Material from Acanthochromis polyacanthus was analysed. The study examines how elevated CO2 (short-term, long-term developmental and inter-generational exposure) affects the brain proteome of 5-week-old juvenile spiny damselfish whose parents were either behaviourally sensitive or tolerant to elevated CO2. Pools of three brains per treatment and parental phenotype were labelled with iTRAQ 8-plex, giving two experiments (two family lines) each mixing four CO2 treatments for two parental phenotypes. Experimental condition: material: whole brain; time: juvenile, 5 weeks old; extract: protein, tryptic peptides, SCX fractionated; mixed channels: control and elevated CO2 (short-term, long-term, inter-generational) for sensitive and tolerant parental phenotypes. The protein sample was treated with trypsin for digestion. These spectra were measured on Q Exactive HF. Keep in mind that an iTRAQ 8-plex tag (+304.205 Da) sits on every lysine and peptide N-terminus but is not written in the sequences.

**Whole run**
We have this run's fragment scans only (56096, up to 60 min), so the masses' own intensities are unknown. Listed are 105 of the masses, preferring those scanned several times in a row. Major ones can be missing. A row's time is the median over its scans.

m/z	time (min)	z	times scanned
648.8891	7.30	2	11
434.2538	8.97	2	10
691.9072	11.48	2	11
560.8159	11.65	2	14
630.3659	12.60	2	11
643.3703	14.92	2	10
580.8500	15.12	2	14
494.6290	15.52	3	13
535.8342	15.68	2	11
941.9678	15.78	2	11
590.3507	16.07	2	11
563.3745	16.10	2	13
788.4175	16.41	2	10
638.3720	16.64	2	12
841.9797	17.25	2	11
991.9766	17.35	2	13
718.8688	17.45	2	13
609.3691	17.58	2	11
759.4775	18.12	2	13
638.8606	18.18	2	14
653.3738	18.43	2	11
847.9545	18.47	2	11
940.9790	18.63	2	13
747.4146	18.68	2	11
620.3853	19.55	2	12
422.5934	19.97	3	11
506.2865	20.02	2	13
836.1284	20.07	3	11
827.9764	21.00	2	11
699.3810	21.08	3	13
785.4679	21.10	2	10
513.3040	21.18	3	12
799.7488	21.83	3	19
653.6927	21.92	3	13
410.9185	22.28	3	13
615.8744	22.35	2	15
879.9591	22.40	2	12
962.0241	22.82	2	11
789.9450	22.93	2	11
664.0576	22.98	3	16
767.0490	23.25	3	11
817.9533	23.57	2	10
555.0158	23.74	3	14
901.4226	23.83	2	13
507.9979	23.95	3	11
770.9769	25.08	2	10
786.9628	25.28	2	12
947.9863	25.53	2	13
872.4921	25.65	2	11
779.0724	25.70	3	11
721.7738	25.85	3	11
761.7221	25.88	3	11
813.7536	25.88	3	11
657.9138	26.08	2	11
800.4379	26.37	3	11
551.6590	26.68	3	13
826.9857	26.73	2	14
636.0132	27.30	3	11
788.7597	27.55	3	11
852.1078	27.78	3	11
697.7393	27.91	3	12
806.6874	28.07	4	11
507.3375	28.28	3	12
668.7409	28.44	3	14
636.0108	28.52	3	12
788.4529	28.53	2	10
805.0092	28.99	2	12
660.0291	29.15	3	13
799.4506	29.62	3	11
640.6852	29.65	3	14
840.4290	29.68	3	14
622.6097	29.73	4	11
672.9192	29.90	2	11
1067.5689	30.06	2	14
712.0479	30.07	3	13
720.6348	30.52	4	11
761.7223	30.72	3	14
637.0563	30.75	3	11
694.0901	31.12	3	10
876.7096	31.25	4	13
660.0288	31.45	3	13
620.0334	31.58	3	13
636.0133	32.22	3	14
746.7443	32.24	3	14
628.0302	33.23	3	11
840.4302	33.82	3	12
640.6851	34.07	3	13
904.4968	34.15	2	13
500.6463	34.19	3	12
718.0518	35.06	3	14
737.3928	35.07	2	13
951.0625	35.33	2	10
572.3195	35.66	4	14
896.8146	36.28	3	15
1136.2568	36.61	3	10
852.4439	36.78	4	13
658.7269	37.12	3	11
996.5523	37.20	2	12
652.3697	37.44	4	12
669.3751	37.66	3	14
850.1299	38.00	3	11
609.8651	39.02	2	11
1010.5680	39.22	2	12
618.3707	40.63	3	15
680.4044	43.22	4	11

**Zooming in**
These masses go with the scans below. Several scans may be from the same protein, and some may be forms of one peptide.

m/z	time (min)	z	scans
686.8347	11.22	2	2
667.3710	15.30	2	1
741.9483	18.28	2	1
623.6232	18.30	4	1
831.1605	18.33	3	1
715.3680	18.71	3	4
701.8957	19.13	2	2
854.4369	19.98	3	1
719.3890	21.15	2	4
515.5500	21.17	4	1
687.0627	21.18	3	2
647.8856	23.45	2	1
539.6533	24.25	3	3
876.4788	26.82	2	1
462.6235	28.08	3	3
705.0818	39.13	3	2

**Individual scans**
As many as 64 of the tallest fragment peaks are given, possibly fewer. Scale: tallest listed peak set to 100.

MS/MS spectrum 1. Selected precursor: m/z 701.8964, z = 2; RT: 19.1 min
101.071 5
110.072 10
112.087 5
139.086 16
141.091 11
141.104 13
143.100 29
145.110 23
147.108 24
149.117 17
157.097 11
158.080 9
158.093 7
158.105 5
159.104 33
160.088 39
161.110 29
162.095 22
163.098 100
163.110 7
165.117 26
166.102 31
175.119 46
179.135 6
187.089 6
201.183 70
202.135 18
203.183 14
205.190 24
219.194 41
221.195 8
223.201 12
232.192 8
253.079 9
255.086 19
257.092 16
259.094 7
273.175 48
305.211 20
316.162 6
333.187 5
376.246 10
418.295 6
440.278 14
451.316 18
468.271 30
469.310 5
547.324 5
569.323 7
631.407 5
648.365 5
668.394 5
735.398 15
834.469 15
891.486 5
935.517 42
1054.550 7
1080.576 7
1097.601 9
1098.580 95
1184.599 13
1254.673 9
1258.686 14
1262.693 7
Assigned peaks: 175.119: y1 +R | 333.187: y3 +SA | 547.324: y5 +TL | 648.365: y6 +T | 735.398: y7 +S | 834.469: y8 +V | 935.517: y9 +T | 468.271: b1 +Y | 569.323: b2 +T | 668.394: b3 +V | 158.093: y1-NH3 | 316.162: y3-NH3 | 440.278: a1 | 112.087: immonium R-NH3 | 305.211: tag ion
First choice: YTVSTTLSAR, probability 99%
From: MYG1 exonuclease (A0A3Q1GNK8)

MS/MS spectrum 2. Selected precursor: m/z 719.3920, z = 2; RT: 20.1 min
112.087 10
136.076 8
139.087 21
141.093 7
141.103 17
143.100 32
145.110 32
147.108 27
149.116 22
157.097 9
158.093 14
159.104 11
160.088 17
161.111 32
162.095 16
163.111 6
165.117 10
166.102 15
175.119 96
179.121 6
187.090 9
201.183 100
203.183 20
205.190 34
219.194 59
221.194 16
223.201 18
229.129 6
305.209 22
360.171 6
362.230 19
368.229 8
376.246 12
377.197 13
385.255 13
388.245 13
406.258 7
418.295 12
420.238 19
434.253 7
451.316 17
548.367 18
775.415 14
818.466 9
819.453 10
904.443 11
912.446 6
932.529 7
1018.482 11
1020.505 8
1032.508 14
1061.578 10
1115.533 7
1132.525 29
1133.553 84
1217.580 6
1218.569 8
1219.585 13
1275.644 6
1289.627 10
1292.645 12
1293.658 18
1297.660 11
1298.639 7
Assigned peaks: 175.119: y1 +R | 377.197: y3 +MA | 775.415: y7 | 904.443: y8 +E | 1032.508: y9 +Q | 406.258: b1 +T | 819.453: b5 | 932.529: b6 +L | 1061.578: b7 +E | 158.093: y1-NH3 | 229.129: y2-NH3 | 360.171: y3-NH3 | 112.087: immonium R-NH3
First choice: TQEGVLEMAR, probability 90%
From: MYG1 exonuclease (A0A3Q1GNK8)

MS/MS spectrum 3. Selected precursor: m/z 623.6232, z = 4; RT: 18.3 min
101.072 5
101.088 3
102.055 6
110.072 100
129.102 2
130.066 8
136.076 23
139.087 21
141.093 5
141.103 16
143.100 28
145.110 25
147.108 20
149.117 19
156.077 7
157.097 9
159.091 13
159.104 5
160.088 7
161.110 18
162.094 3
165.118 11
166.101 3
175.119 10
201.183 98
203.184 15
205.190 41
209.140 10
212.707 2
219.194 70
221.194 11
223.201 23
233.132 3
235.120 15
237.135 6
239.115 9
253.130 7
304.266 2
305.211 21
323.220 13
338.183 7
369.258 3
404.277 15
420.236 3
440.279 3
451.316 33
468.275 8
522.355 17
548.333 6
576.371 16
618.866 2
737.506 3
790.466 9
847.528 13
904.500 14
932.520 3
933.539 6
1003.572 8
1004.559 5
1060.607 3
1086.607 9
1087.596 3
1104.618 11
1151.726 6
Assigned peaks: 451.316: y1 +K | 1151.726: y6 | 576.371: y6++ | 404.277: b1 +V | 548.333: b3 +GS | 790.466: b5 +LE | 904.500: b6 +N | 1003.572: b7 +V | 1104.618: b8 +T | 1086.607: b8-H2O | 1087.596: b8-NH3 | 338.183: internal-VTH | 102.055: immonium E | 110.072: immonium H | 305.211: tag ion
First choice: VGSLENVTHVPGGGKK, probability 99%
From: Microtubule-associated protein (A0A3Q1GRS1)

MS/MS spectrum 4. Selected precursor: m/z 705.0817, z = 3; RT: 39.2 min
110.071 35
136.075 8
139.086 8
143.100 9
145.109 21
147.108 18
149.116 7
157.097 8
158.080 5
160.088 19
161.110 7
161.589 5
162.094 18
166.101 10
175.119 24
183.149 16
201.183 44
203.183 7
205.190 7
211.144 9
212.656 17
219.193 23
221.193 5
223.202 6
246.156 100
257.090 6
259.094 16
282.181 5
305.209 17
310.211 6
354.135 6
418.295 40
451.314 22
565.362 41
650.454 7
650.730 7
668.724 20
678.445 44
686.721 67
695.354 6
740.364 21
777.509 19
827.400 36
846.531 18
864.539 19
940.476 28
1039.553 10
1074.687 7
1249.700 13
Assigned peaks: 175.119: y1 +R | 246.156: y2 +A | 740.364: y6 | 827.400: y7 +S | 940.476: y8 +I | 1039.553: y9 +V | 1249.700: y11 +PL | 418.295: b1 +L | 565.362: b2 +F | 678.445: b3 +L | 777.509: b4 +V | 864.539: b5 +S | 1074.687: b7 +PL | 846.531: b5-H2O | 650.454: a3 | 183.149: internal-PL-CO | 211.144: internal-PL | 310.211: internal-PLV | 110.071: immonium H | 305.209: tag ion
First choice: LFLVSPLVISHEIDAR, probability 99%
From: G protein-activated inward rectifier potassium channel 1 (A0A3Q1EPC0)

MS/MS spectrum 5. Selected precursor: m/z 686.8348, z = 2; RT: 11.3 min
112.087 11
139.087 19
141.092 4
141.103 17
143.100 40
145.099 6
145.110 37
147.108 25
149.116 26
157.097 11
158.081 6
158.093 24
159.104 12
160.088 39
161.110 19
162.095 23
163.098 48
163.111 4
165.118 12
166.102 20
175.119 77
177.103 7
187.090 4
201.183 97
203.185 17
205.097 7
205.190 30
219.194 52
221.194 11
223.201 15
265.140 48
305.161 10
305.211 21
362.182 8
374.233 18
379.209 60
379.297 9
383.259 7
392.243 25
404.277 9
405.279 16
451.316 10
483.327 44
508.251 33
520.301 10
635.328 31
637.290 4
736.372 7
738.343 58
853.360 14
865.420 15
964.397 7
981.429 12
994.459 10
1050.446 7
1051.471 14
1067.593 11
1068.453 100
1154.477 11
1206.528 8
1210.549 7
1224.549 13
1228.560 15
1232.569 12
Assigned peaks: 175.119: y1 +R | 379.209: y3 +GF | 508.251: y4 +E | 637.290: y5 +E | 738.343: y6 +T | 853.360: y7 +D | 981.429: y8 +Q | 392.243: b1 +S | 520.301: b2 +Q | 635.328: b3 +D | 736.372: b4 +T | 865.420: b5 +E | 994.459: b6 +E | 1051.471: b7 +G | 158.093: y1-NH3 | 305.161: y2-NH3 | 362.182: y3-NH3 | 964.397: y8-NH3 | 112.087: immonium R-NH3 | 305.211: tag ion
First choice: SQDTEEGFR, probability 99%
From: MYG1 exonuclease (A0A3Q1GNK8)

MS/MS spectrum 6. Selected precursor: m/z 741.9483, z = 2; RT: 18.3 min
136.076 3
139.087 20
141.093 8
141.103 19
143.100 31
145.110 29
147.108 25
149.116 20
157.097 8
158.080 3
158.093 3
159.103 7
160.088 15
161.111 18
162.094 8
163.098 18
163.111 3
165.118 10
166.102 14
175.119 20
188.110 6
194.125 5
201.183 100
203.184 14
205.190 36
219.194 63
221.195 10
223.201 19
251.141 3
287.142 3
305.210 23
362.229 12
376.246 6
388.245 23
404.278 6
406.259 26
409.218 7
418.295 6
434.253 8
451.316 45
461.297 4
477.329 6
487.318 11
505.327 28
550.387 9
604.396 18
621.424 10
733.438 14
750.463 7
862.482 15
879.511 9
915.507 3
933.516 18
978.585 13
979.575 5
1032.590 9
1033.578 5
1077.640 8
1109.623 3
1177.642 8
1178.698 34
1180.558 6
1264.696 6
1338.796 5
Assigned peaks: 451.316: y1 +K | 550.387: y2 +V | 621.424: y3 +A | 750.463: y4 +E | 879.511: y5 +E | 978.585: y6 +V | 1077.640: y7 +V | 406.259: b1 +T | 505.327: b2 +V | 604.396: b3 +V | 733.438: b4 +E | 862.482: b5 +E | 933.516: b6 +A | 1032.590: b7 +V | 487.318: b2-H2O | 915.507: b6-H2O | 477.329: a2 | 305.210: tag ion
First choice: TVVEEAVK, probability 99%
From: MYG1 exonuclease (A0A3Q1GNK8)

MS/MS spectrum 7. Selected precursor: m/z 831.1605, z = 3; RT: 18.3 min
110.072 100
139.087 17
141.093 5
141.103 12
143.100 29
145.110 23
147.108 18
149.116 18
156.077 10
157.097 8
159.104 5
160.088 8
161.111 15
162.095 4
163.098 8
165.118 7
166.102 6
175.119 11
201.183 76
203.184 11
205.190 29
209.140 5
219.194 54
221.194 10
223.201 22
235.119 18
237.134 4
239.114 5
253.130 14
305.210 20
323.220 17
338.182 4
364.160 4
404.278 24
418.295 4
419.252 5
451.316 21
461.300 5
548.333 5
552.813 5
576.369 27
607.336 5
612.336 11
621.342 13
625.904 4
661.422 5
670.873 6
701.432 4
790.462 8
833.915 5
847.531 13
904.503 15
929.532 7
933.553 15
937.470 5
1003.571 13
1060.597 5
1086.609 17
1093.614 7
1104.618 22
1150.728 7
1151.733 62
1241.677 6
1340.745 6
The same neutral mass as scan 3, in a different charge state and at about the same time. Recurring here: that scan's b3, b5, b6, b7, b8, y1, y6 and y6++.
Assigned peaks: 451.316: y1 +K | 1151.733: y6 | 576.369: y6++ | 625.904: y7++ +V | 404.278: b1 +V | 461.300: b2 +G | 548.333: b3 +S | 661.422: b4 +L | 790.462: b5 +E | 904.503: b6 +N | 1003.571: b7 +V | 1104.618: b8 +T | 1241.677: b9 +H | 621.342: b9++ | 1340.745: b10 +V | 670.873: b10++ | 1086.609: b8-H2O | 612.336: b9-H2O++ | 338.182: internal-VTH | 110.072: immonium H | 305.210: tag ion
First choice: VGSLENVTHVPGGGKK, probability 99%
From: Microtubule-associated protein (A0A3Q1GRS1)

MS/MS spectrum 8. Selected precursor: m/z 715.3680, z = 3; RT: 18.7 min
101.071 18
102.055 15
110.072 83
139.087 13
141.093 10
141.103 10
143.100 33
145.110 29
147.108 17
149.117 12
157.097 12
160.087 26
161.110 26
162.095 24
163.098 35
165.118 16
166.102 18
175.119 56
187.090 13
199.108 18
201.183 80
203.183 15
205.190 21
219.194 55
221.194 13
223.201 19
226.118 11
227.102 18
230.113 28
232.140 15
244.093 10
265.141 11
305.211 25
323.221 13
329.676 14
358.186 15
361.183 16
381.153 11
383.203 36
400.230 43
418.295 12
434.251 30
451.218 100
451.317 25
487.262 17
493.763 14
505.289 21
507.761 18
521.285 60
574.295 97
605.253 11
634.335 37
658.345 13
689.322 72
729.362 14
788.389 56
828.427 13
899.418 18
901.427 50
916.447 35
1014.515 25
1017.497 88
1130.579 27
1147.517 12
Assigned peaks: 175.119: y1 +R | 400.230: y3 +PQ | 487.262: y4 +S | 574.295: y5 +S | 689.322: y6 +D | 788.389: y7 +V | 916.447: y8 +Q | 1017.497: y9 +T | 1130.579: y10 +I | 521.285: b2 +TD | 658.345: b3 +H | 329.676: b3++ | 358.186: b4++ +G | 901.427: b6 +AD | 451.218: b6++ | 1014.515: b7 +I | 507.761: b7++ | 383.203: y3-NH3 | 899.418: y8-NH3 | 226.118: internal-PQ | 230.113: internal-TQ | 244.093: internal-GAD | 381.153: internal-DHGA | 101.071: immonium Q | 110.072: immonium H | 305.211: tag ion
First choice: TDHGADIITQVDSSPQR, probability 99%
From: Microtubule-associated protein (A0A3Q1GRS1)

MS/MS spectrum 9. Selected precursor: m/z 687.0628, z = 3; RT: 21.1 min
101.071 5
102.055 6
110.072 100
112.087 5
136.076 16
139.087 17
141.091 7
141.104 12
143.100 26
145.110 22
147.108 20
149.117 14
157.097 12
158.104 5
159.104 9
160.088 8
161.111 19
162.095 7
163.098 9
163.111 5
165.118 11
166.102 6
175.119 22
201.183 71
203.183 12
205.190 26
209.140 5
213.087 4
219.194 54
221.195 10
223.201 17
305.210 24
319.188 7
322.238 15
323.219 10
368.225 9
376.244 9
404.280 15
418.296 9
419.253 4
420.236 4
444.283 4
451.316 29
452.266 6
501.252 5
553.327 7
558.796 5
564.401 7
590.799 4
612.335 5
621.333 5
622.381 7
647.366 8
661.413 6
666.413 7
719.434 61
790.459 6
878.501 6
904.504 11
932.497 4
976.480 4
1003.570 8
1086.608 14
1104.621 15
Relative to scan 7, the neutral mass is about 432.29 Da lighter. Shared peaks include that scan's b1, b4, b5, b6, b7, b8 and y1. Shifted by that mass: that scan's y6 to 719.434 (y5 here).
Assigned peaks: 451.316: y1 +K | 622.381: y4 +GGG | 719.434: y5 +P | 404.280: b1 +V | 661.413: b4 +GSL | 790.459: b5 +E | 904.504: b6 +N | 1003.570: b7 +V | 1104.621: b8 +T | 1086.608: b8-H2O | 612.335: b9-H2O++ | 102.055: immonium E | 110.072: immonium H | 305.210: tag ion
First choice: VGSLENVTHVPGGGK, probability 99%
From: Microtubule-associated protein (A0A3Q1GRS1)

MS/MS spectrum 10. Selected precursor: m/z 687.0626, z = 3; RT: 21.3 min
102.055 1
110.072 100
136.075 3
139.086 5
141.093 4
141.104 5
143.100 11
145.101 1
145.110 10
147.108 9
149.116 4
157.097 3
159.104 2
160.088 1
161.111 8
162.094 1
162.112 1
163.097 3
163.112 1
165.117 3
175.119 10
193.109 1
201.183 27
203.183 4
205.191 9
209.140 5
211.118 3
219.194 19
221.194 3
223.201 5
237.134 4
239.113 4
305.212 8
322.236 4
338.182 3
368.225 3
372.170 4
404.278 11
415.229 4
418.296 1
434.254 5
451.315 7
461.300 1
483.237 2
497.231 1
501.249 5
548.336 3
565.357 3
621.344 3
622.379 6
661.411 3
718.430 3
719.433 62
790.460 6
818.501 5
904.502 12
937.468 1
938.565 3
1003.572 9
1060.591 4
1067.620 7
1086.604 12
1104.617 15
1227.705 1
The same precursor as scan 9 and at about the same time. Recurring here: scan 9's b4, b5, b6, b7, b8, y1, y4 and y5.
Assigned peaks: 451.315: y1 +K | 565.357: y3 +GG | 622.379: y4 +G | 719.433: y5 +P | 818.501: y6 +V | 404.278: b1 +V | 461.300: b2 +G | 548.336: b3 +S | 661.411: b4 +L | 790.460: b5 +E | 904.502: b6 +N | 1003.572: b7 +V | 1104.617: b8 +T | 621.344: b9++ +H | 1086.604: b8-H2O | 209.140: internal-HV-CO | 211.118: internal-TH-CO | 237.134: internal-HV | 239.113: internal-TH | 338.182: internal-VTH | 102.055: immonium E | 110.072: immonium H | 305.212: tag ion
First choice: VGSLENVTHVPGGGK, probability 99%
From: Microtubule-associated protein (A0A3Q1GRS1)

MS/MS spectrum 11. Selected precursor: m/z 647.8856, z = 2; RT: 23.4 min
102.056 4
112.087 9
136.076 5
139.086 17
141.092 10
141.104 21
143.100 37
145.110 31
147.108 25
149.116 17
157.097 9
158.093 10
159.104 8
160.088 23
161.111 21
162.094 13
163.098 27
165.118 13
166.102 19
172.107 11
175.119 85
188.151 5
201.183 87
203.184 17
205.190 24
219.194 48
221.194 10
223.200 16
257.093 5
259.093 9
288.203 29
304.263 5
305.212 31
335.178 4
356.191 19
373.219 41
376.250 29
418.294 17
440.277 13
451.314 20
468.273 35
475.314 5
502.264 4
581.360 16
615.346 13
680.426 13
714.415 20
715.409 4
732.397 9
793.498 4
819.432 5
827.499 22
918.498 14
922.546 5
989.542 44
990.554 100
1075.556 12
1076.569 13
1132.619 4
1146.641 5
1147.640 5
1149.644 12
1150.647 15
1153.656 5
Assigned peaks: 175.119: y1 +R | 373.219: y3 +PT | 502.264: y4 +E | 615.346: y5 +I | 714.415: y6 +V | 827.499: y7 +I | 468.273: b1 +Y | 581.360: b2 +I | 680.426: b3 +V | 158.093: y1-NH3 | 356.191: y3-NH3 | 440.277: a1 | 102.056: immonium E | 112.087: immonium R-NH3 | 136.076: immonium Y | 305.212: tag ion
First choice: YIVIEPTR, probability 99%
From: Transmembrane protein 11 (A0A3Q1F4P0)

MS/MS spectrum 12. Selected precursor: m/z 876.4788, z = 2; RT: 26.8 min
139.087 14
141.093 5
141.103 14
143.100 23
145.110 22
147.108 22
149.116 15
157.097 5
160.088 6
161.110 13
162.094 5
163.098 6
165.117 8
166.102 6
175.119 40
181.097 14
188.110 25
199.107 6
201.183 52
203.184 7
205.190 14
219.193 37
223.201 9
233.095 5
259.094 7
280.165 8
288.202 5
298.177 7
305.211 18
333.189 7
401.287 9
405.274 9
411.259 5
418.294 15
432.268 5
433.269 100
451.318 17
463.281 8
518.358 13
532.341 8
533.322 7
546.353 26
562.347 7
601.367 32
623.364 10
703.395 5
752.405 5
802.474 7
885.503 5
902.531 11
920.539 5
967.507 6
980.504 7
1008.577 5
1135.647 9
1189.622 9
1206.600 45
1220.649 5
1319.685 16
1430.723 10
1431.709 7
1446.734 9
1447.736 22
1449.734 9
Assigned peaks: 175.119: y1 +R | 288.202: y2 +I | 401.287: y3 +I | 601.367: y5 +AE | 980.504: y8 +YTD | 1206.600: y10 +PE | 1319.685: y11 +L | 433.269: b1 +Q | 546.353: b2 +L | 1446.734: b10-H2O | 1447.736: b10-NH3 | 405.274: a1 | 518.358: a2 | 305.211: tag ion
First choice: QLPEYTDAEIIR, probability 99%
From: MYG1 exonuclease (A0A3Q1GNK8)

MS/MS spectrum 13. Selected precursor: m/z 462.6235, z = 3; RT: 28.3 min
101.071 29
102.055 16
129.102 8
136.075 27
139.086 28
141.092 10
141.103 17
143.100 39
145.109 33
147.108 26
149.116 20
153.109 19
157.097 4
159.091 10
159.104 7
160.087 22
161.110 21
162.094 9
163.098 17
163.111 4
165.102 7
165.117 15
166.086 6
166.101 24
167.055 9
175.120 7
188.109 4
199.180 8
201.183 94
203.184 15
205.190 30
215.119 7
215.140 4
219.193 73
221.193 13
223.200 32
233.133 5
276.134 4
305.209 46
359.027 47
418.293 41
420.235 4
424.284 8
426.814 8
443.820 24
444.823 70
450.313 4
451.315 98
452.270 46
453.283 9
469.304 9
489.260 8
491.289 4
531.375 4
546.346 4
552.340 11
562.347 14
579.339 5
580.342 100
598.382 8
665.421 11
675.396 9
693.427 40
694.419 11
Assigned peaks: 451.315: y1 +K | 418.293: b1 +L | 546.346: b3 +AG | 693.427: b4 +F | 562.347: y2-H2O | 102.055: immonium E
First choice: LAGFIEK, probability 40%
From: Neurofilament light polypeptide-like (A0A3Q1G0D8), if the peptide is right

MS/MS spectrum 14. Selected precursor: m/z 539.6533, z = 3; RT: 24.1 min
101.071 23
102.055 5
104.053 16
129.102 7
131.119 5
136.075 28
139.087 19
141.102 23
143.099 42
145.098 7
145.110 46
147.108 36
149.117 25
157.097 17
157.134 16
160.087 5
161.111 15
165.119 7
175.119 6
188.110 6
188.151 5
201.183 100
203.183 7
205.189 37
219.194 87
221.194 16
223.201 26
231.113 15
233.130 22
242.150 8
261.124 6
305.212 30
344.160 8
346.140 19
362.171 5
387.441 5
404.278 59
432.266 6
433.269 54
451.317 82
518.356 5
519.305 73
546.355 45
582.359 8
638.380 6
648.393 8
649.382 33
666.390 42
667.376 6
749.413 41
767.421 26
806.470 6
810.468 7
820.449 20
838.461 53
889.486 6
Assigned peaks: 451.317: y1 +K | 404.278: b1 +V | 519.305: b2 +D | 767.421: b4 +FT | 838.461: b5 +A | 648.393: y3-H2O | 649.382: y3-NH3 | 749.413: b4-H2O | 820.449: b5-H2O | 638.380: a3 | 810.468: a5 | 101.071: immonium Q | 305.212: tag ion
First choice: VDFTAIQSK, probability 98%
From: Microtubule-associated protein (A0A3Q1GRS1)

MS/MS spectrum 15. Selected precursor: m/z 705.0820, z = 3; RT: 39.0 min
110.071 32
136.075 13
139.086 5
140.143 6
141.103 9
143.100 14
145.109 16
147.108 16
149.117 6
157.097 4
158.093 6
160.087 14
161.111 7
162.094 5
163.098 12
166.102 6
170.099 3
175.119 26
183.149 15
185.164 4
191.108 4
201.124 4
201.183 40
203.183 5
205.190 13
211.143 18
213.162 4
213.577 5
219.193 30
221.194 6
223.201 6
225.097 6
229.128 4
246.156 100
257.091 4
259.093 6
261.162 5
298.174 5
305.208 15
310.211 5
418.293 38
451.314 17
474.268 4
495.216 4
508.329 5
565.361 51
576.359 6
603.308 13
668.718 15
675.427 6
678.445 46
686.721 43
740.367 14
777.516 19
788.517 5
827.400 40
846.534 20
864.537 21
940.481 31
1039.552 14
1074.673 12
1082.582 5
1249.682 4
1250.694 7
The same precursor as scan 4 and at about the same time. Recurring here: scan 4's b7, y1, y2, y6, y7, y8, y9 and y11.
Assigned peaks: 175.119: y1 +R | 246.156: y2 +A | 474.268: y4 +ID | 603.308: y5 +E | 740.367: y6 +H | 827.400: y7 +S | 940.481: y8 +I | 1039.552: y9 +V | 1249.682: y11 +PL | 418.293: b1 +L | 565.361: b2 +F | 678.445: b3 +L | 777.516: b4 +V | 864.537: b5 +S | 1074.673: b7 +PL | 158.093: y1-NH3 | 229.128: y2-NH3 | 846.534: b5-H2O | 183.149: internal-PL-CO | 201.124: internal-IS | 211.143: internal-PL | 225.097: internal-SH | 298.174: internal-SPL | 310.211: internal-PLV | 495.216: internal-HEID | 110.071: immonium H
First choice: LFLVSPLVISHEIDAR, probability 99%
From: G protein-activated inward rectifier potassium channel 1 (A0A3Q1EPC0)

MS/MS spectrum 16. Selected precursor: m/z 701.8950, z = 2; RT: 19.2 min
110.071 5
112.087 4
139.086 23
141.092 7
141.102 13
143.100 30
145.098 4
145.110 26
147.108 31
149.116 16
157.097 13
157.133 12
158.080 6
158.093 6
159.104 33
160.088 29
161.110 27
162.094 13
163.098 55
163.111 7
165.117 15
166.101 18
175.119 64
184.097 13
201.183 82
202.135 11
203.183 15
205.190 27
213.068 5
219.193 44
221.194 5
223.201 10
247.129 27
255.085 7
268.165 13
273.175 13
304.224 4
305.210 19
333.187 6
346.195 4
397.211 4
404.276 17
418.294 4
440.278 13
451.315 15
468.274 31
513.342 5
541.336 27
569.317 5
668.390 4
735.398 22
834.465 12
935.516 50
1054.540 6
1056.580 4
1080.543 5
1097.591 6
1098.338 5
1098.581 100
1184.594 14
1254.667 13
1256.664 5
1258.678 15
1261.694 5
The same precursor as scan 1 and at about the same time. The peaks in common include scan 1's b1, b2, b3, y1, y3, y7, y8 and y9.
Assigned peaks: 175.119: y1 +R | 333.187: y3 +SA | 735.398: y7 | 834.465: y8 +V | 935.516: y9 +T | 468.274: b1 +Y | 569.317: b2 +T | 668.390: b3 +V | 158.093: y1-NH3 | 440.278: a1 | 112.087: immonium R-NH3 | 305.210: tag ion
First choice: YTVSTTLSAR, probability 99%
From: MYG1 exonuclease (A0A3Q1GNK8)

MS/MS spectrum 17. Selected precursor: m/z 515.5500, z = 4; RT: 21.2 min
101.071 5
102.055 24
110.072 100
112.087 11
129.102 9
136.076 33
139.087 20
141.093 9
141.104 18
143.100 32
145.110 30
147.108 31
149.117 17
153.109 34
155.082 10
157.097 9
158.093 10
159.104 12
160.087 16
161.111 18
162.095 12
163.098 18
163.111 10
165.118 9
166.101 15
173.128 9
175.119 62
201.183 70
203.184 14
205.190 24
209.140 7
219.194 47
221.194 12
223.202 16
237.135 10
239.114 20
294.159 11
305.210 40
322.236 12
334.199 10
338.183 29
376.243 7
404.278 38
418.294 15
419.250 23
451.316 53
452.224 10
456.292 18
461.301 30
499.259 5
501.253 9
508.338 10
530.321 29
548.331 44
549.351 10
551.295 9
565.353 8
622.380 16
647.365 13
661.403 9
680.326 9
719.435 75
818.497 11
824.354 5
The same neutral mass as scan 9, in a different charge state and at about the same time. Recurring here: scan 9's b1, y1, y4 and y5.
Assigned peaks: 451.316: y1 +K | 508.338: y2 +G | 565.353: y3 +G | 622.380: y4 +G | 719.435: y5 +P | 818.497: y6 +V | 404.278: b1 +V | 461.301: b2 +G | 548.331: b3 +S | 530.321: b3-H2O | 338.183: internal-VTH | 452.224: internal-NVTH | 102.055: immonium E | 110.072: immonium H | 305.210: tag ion
First choice: VGSLENVTHVPGGGK, probability 99%
From: Microtubule-associated protein (A0A3Q1GRS1)

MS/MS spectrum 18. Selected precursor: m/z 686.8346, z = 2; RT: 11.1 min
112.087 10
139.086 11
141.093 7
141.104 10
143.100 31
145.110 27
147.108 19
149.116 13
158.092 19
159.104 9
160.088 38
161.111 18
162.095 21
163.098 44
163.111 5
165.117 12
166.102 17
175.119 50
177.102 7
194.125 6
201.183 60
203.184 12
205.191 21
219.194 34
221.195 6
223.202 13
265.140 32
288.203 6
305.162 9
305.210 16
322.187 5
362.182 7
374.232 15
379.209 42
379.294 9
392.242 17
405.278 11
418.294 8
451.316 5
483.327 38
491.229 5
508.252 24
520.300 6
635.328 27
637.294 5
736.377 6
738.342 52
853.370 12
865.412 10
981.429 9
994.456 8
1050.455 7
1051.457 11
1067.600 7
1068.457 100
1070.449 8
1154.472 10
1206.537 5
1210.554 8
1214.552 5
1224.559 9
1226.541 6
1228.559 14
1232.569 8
The same precursor as scan 5 and at about the same time. Recurring here: scan 5's b6, y1, y3, y4, y5, y6, y7 and y8.
Assigned peaks: 175.119: y1 +R | 322.187: y2 +F | 379.209: y3 +G | 508.252: y4 +E | 637.294: y5 +E | 738.342: y6 +T | 853.370: y7 +D | 981.429: y8 +Q | 392.242: b1 +S | 520.300: b2 +Q | 635.328: b3 +D | 736.377: b4 +T | 865.412: b5 +E | 994.456: b6 +E | 158.092: y1-NH3 | 305.162: y2-NH3 | 362.182: y3-NH3 | 491.229: y4-NH3 | 112.087: immonium R-NH3 | 305.210: tag ion
First choice: SQDTEEGFR, probability 99%
From: MYG1 exonuclease (A0A3Q1GNK8)

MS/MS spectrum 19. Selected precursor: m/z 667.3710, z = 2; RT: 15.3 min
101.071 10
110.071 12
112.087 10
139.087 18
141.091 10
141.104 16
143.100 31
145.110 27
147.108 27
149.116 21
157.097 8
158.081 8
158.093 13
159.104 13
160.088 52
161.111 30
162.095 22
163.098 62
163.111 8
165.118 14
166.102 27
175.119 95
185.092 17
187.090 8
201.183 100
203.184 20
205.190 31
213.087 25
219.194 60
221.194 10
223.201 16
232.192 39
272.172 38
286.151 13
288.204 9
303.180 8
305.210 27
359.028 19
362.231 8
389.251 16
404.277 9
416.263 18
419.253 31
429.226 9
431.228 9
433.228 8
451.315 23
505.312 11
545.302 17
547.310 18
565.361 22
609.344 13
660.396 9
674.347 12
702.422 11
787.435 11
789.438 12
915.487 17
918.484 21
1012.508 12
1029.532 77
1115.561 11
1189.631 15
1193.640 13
Assigned peaks: 175.119: y1 +R | 303.180: y2 +Q | 416.263: y3 +I | 545.302: y4 +E | 674.347: y5 +E | 787.435: y6 +L | 915.487: y7 +Q | 419.253: b1 +N | 547.310: b2 +Q | 660.396: b3 +L | 789.438: b4 +E | 918.484: b5 +E | 158.093: y1-NH3 | 286.151: y2-NH3 | 101.071: immonium Q | 112.087: immonium R-NH3 | 305.210: tag ion
First choice: NQLEEIQR, probability 99%
From: SLC35A4 upstream open reading frame protein-like (A0A3Q1FNI5)

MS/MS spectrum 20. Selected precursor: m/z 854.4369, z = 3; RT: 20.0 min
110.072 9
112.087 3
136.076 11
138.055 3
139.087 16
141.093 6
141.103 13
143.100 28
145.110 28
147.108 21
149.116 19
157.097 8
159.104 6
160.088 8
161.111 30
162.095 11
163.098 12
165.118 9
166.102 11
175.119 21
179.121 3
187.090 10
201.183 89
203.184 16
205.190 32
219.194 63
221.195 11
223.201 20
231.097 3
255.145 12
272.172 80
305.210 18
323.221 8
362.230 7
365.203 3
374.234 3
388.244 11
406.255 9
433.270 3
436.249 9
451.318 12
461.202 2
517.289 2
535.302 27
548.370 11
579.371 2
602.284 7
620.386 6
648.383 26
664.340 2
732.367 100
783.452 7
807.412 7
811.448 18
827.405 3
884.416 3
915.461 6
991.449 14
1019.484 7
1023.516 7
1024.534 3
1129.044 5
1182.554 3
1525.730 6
Assigned peaks: 175.119: y1 +R | 272.172: y2 +P | 732.367: y6 | 991.449: y9 +GSD | 827.405: y12++ +DKD | 406.255: b1 +T | 535.302: b2 +E | 648.383: b3 +I | 811.448: b4 +Y | 1023.516: b6 +PD | 915.461: b11++ | 255.145: y2-NH3 | 517.289: b2-H2O | 620.386: a3 | 783.452: a4 | 461.202: internal-PYAE | 112.087: immonium R-NH3 | 136.076: immonium Y | 305.210: tag ion
First choice: TEIYPDKDGSDPYAEPR, probability 99%
From: ethanolamine-phosphate cytidylyltransferase (A0A3Q1EFC4)

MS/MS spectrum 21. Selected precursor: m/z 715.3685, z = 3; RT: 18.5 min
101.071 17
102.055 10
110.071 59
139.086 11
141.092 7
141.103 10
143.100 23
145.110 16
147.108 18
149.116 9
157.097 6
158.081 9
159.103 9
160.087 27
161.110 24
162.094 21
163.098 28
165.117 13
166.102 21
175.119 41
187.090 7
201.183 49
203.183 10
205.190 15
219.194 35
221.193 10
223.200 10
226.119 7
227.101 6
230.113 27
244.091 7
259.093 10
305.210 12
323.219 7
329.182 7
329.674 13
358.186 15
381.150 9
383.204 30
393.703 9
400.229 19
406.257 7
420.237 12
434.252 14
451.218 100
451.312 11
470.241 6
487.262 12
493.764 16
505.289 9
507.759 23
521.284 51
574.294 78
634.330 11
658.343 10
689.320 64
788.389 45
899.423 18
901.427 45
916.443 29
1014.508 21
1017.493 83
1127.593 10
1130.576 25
The same precursor as scan 8 and at about the same time. The peaks in common include that scan's y3, y4, y5, y6, y7, y8, y9 and y10.
Assigned peaks: 175.119: y1 +R | 400.229: y3 +PQ | 487.262: y4 +S | 574.294: y5 +S | 689.320: y6 +D | 788.389: y7 +V | 916.443: y8 +Q | 1017.493: y9 +T | 1130.576: y10 +I | 406.257: b1 +T | 521.284: b2 +D | 658.343: b3 +H | 329.674: b3++ | 358.186: b4++ +G | 393.703: b5++ +A | 901.427: b6 +D | 451.218: b6++ | 1014.508: b7 +I | 507.759: b7++ | 1127.593: b8 +I | 383.204: y3-NH3 | 470.241: y4-NH3 | 899.423: y8-NH3 | 226.119: internal-PQ | 230.113: internal-TQ | 244.091: internal-GAD | 329.182: internal-TQV | 381.150: internal-DHGA | 101.071: immonium Q | 110.071: immonium H | 305.210: tag ion
First choice: TDHGADIITQVDSSPQR, probability 99%
From: Microtubule-associated protein (A0A3Q1GRS1)

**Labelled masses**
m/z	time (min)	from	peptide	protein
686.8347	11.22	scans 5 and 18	SQDTEEGFR	MYG1 exonuclease (A0A3Q1GNK8)
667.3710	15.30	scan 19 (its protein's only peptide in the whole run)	NQLEEIQR	SLC35A4 upstream open reading frame protein-like (A0A3Q1FNI5) (rests on one peptide)
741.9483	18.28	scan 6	TVVEEAVK	MYG1 exonuclease (A0A3Q1GNK8)
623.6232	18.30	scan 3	VGSLENVTHVPGGGKK	Microtubule-associated protein (A0A3Q1GRS1)
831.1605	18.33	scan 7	VGSLENVTHVPGGGKK	Microtubule-associated protein (A0A3Q1GRS1)
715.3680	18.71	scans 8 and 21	TDHGADIITQVDSSPQR	Microtubule-associated protein (A0A3Q1GRS1)
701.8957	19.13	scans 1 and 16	YTVSTTLSAR	MYG1 exonuclease (A0A3Q1GNK8)
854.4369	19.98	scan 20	TEIYPDKDGSDPYAEPR	ethanolamine-phosphate cytidylyltransferase (A0A3Q1EFC4)
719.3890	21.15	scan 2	TQEGVLEMAR	MYG1 exonuclease (A0A3Q1GNK8)
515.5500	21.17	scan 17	VGSLENVTHVPGGGK	Microtubule-associated protein (A0A3Q1GRS1)
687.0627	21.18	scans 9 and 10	VGSLENVTHVPGGGK	Microtubule-associated protein (A0A3Q1GRS1)
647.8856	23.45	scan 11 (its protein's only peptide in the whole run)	YIVIEPTR	Transmembrane protein 11 (A0A3Q1F4P0) (rests on one peptide)
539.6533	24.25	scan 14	VDFTAIQSK	Microtubule-associated protein (A0A3Q1GRS1)
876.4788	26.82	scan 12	QLPEYTDAEIIR	MYG1 exonuclease (A0A3Q1GNK8)
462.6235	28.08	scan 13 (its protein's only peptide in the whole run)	LAGFIEK (only a guess)	Neurofilament light polypeptide-like (A0A3Q1G0D8), if the peptide is right (rests on one peptide)
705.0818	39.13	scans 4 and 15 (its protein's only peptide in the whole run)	LFLVSPLVISHEIDAR	G protein-activated inward rectifier potassium channel 1 (A0A3Q1EPC0) (rests on one peptide)

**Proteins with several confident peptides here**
- Scans 1, 2, 5, 6, 12, 16 and 18: 5 peptides of MYG1 exonuclease (A0A3Q1GNK8). These scans cover residues 91-102, 212-221, 233-241, 267-274 and 377-386 of its 401 residues.
- Scans 3, 7, 8, 9, 10, 14, 17 and 21: 4 peptides of Microtubule-associated protein (A0A3Q1GRS1). These scans cover residues 560-584 and 601-617 of its 651 residues.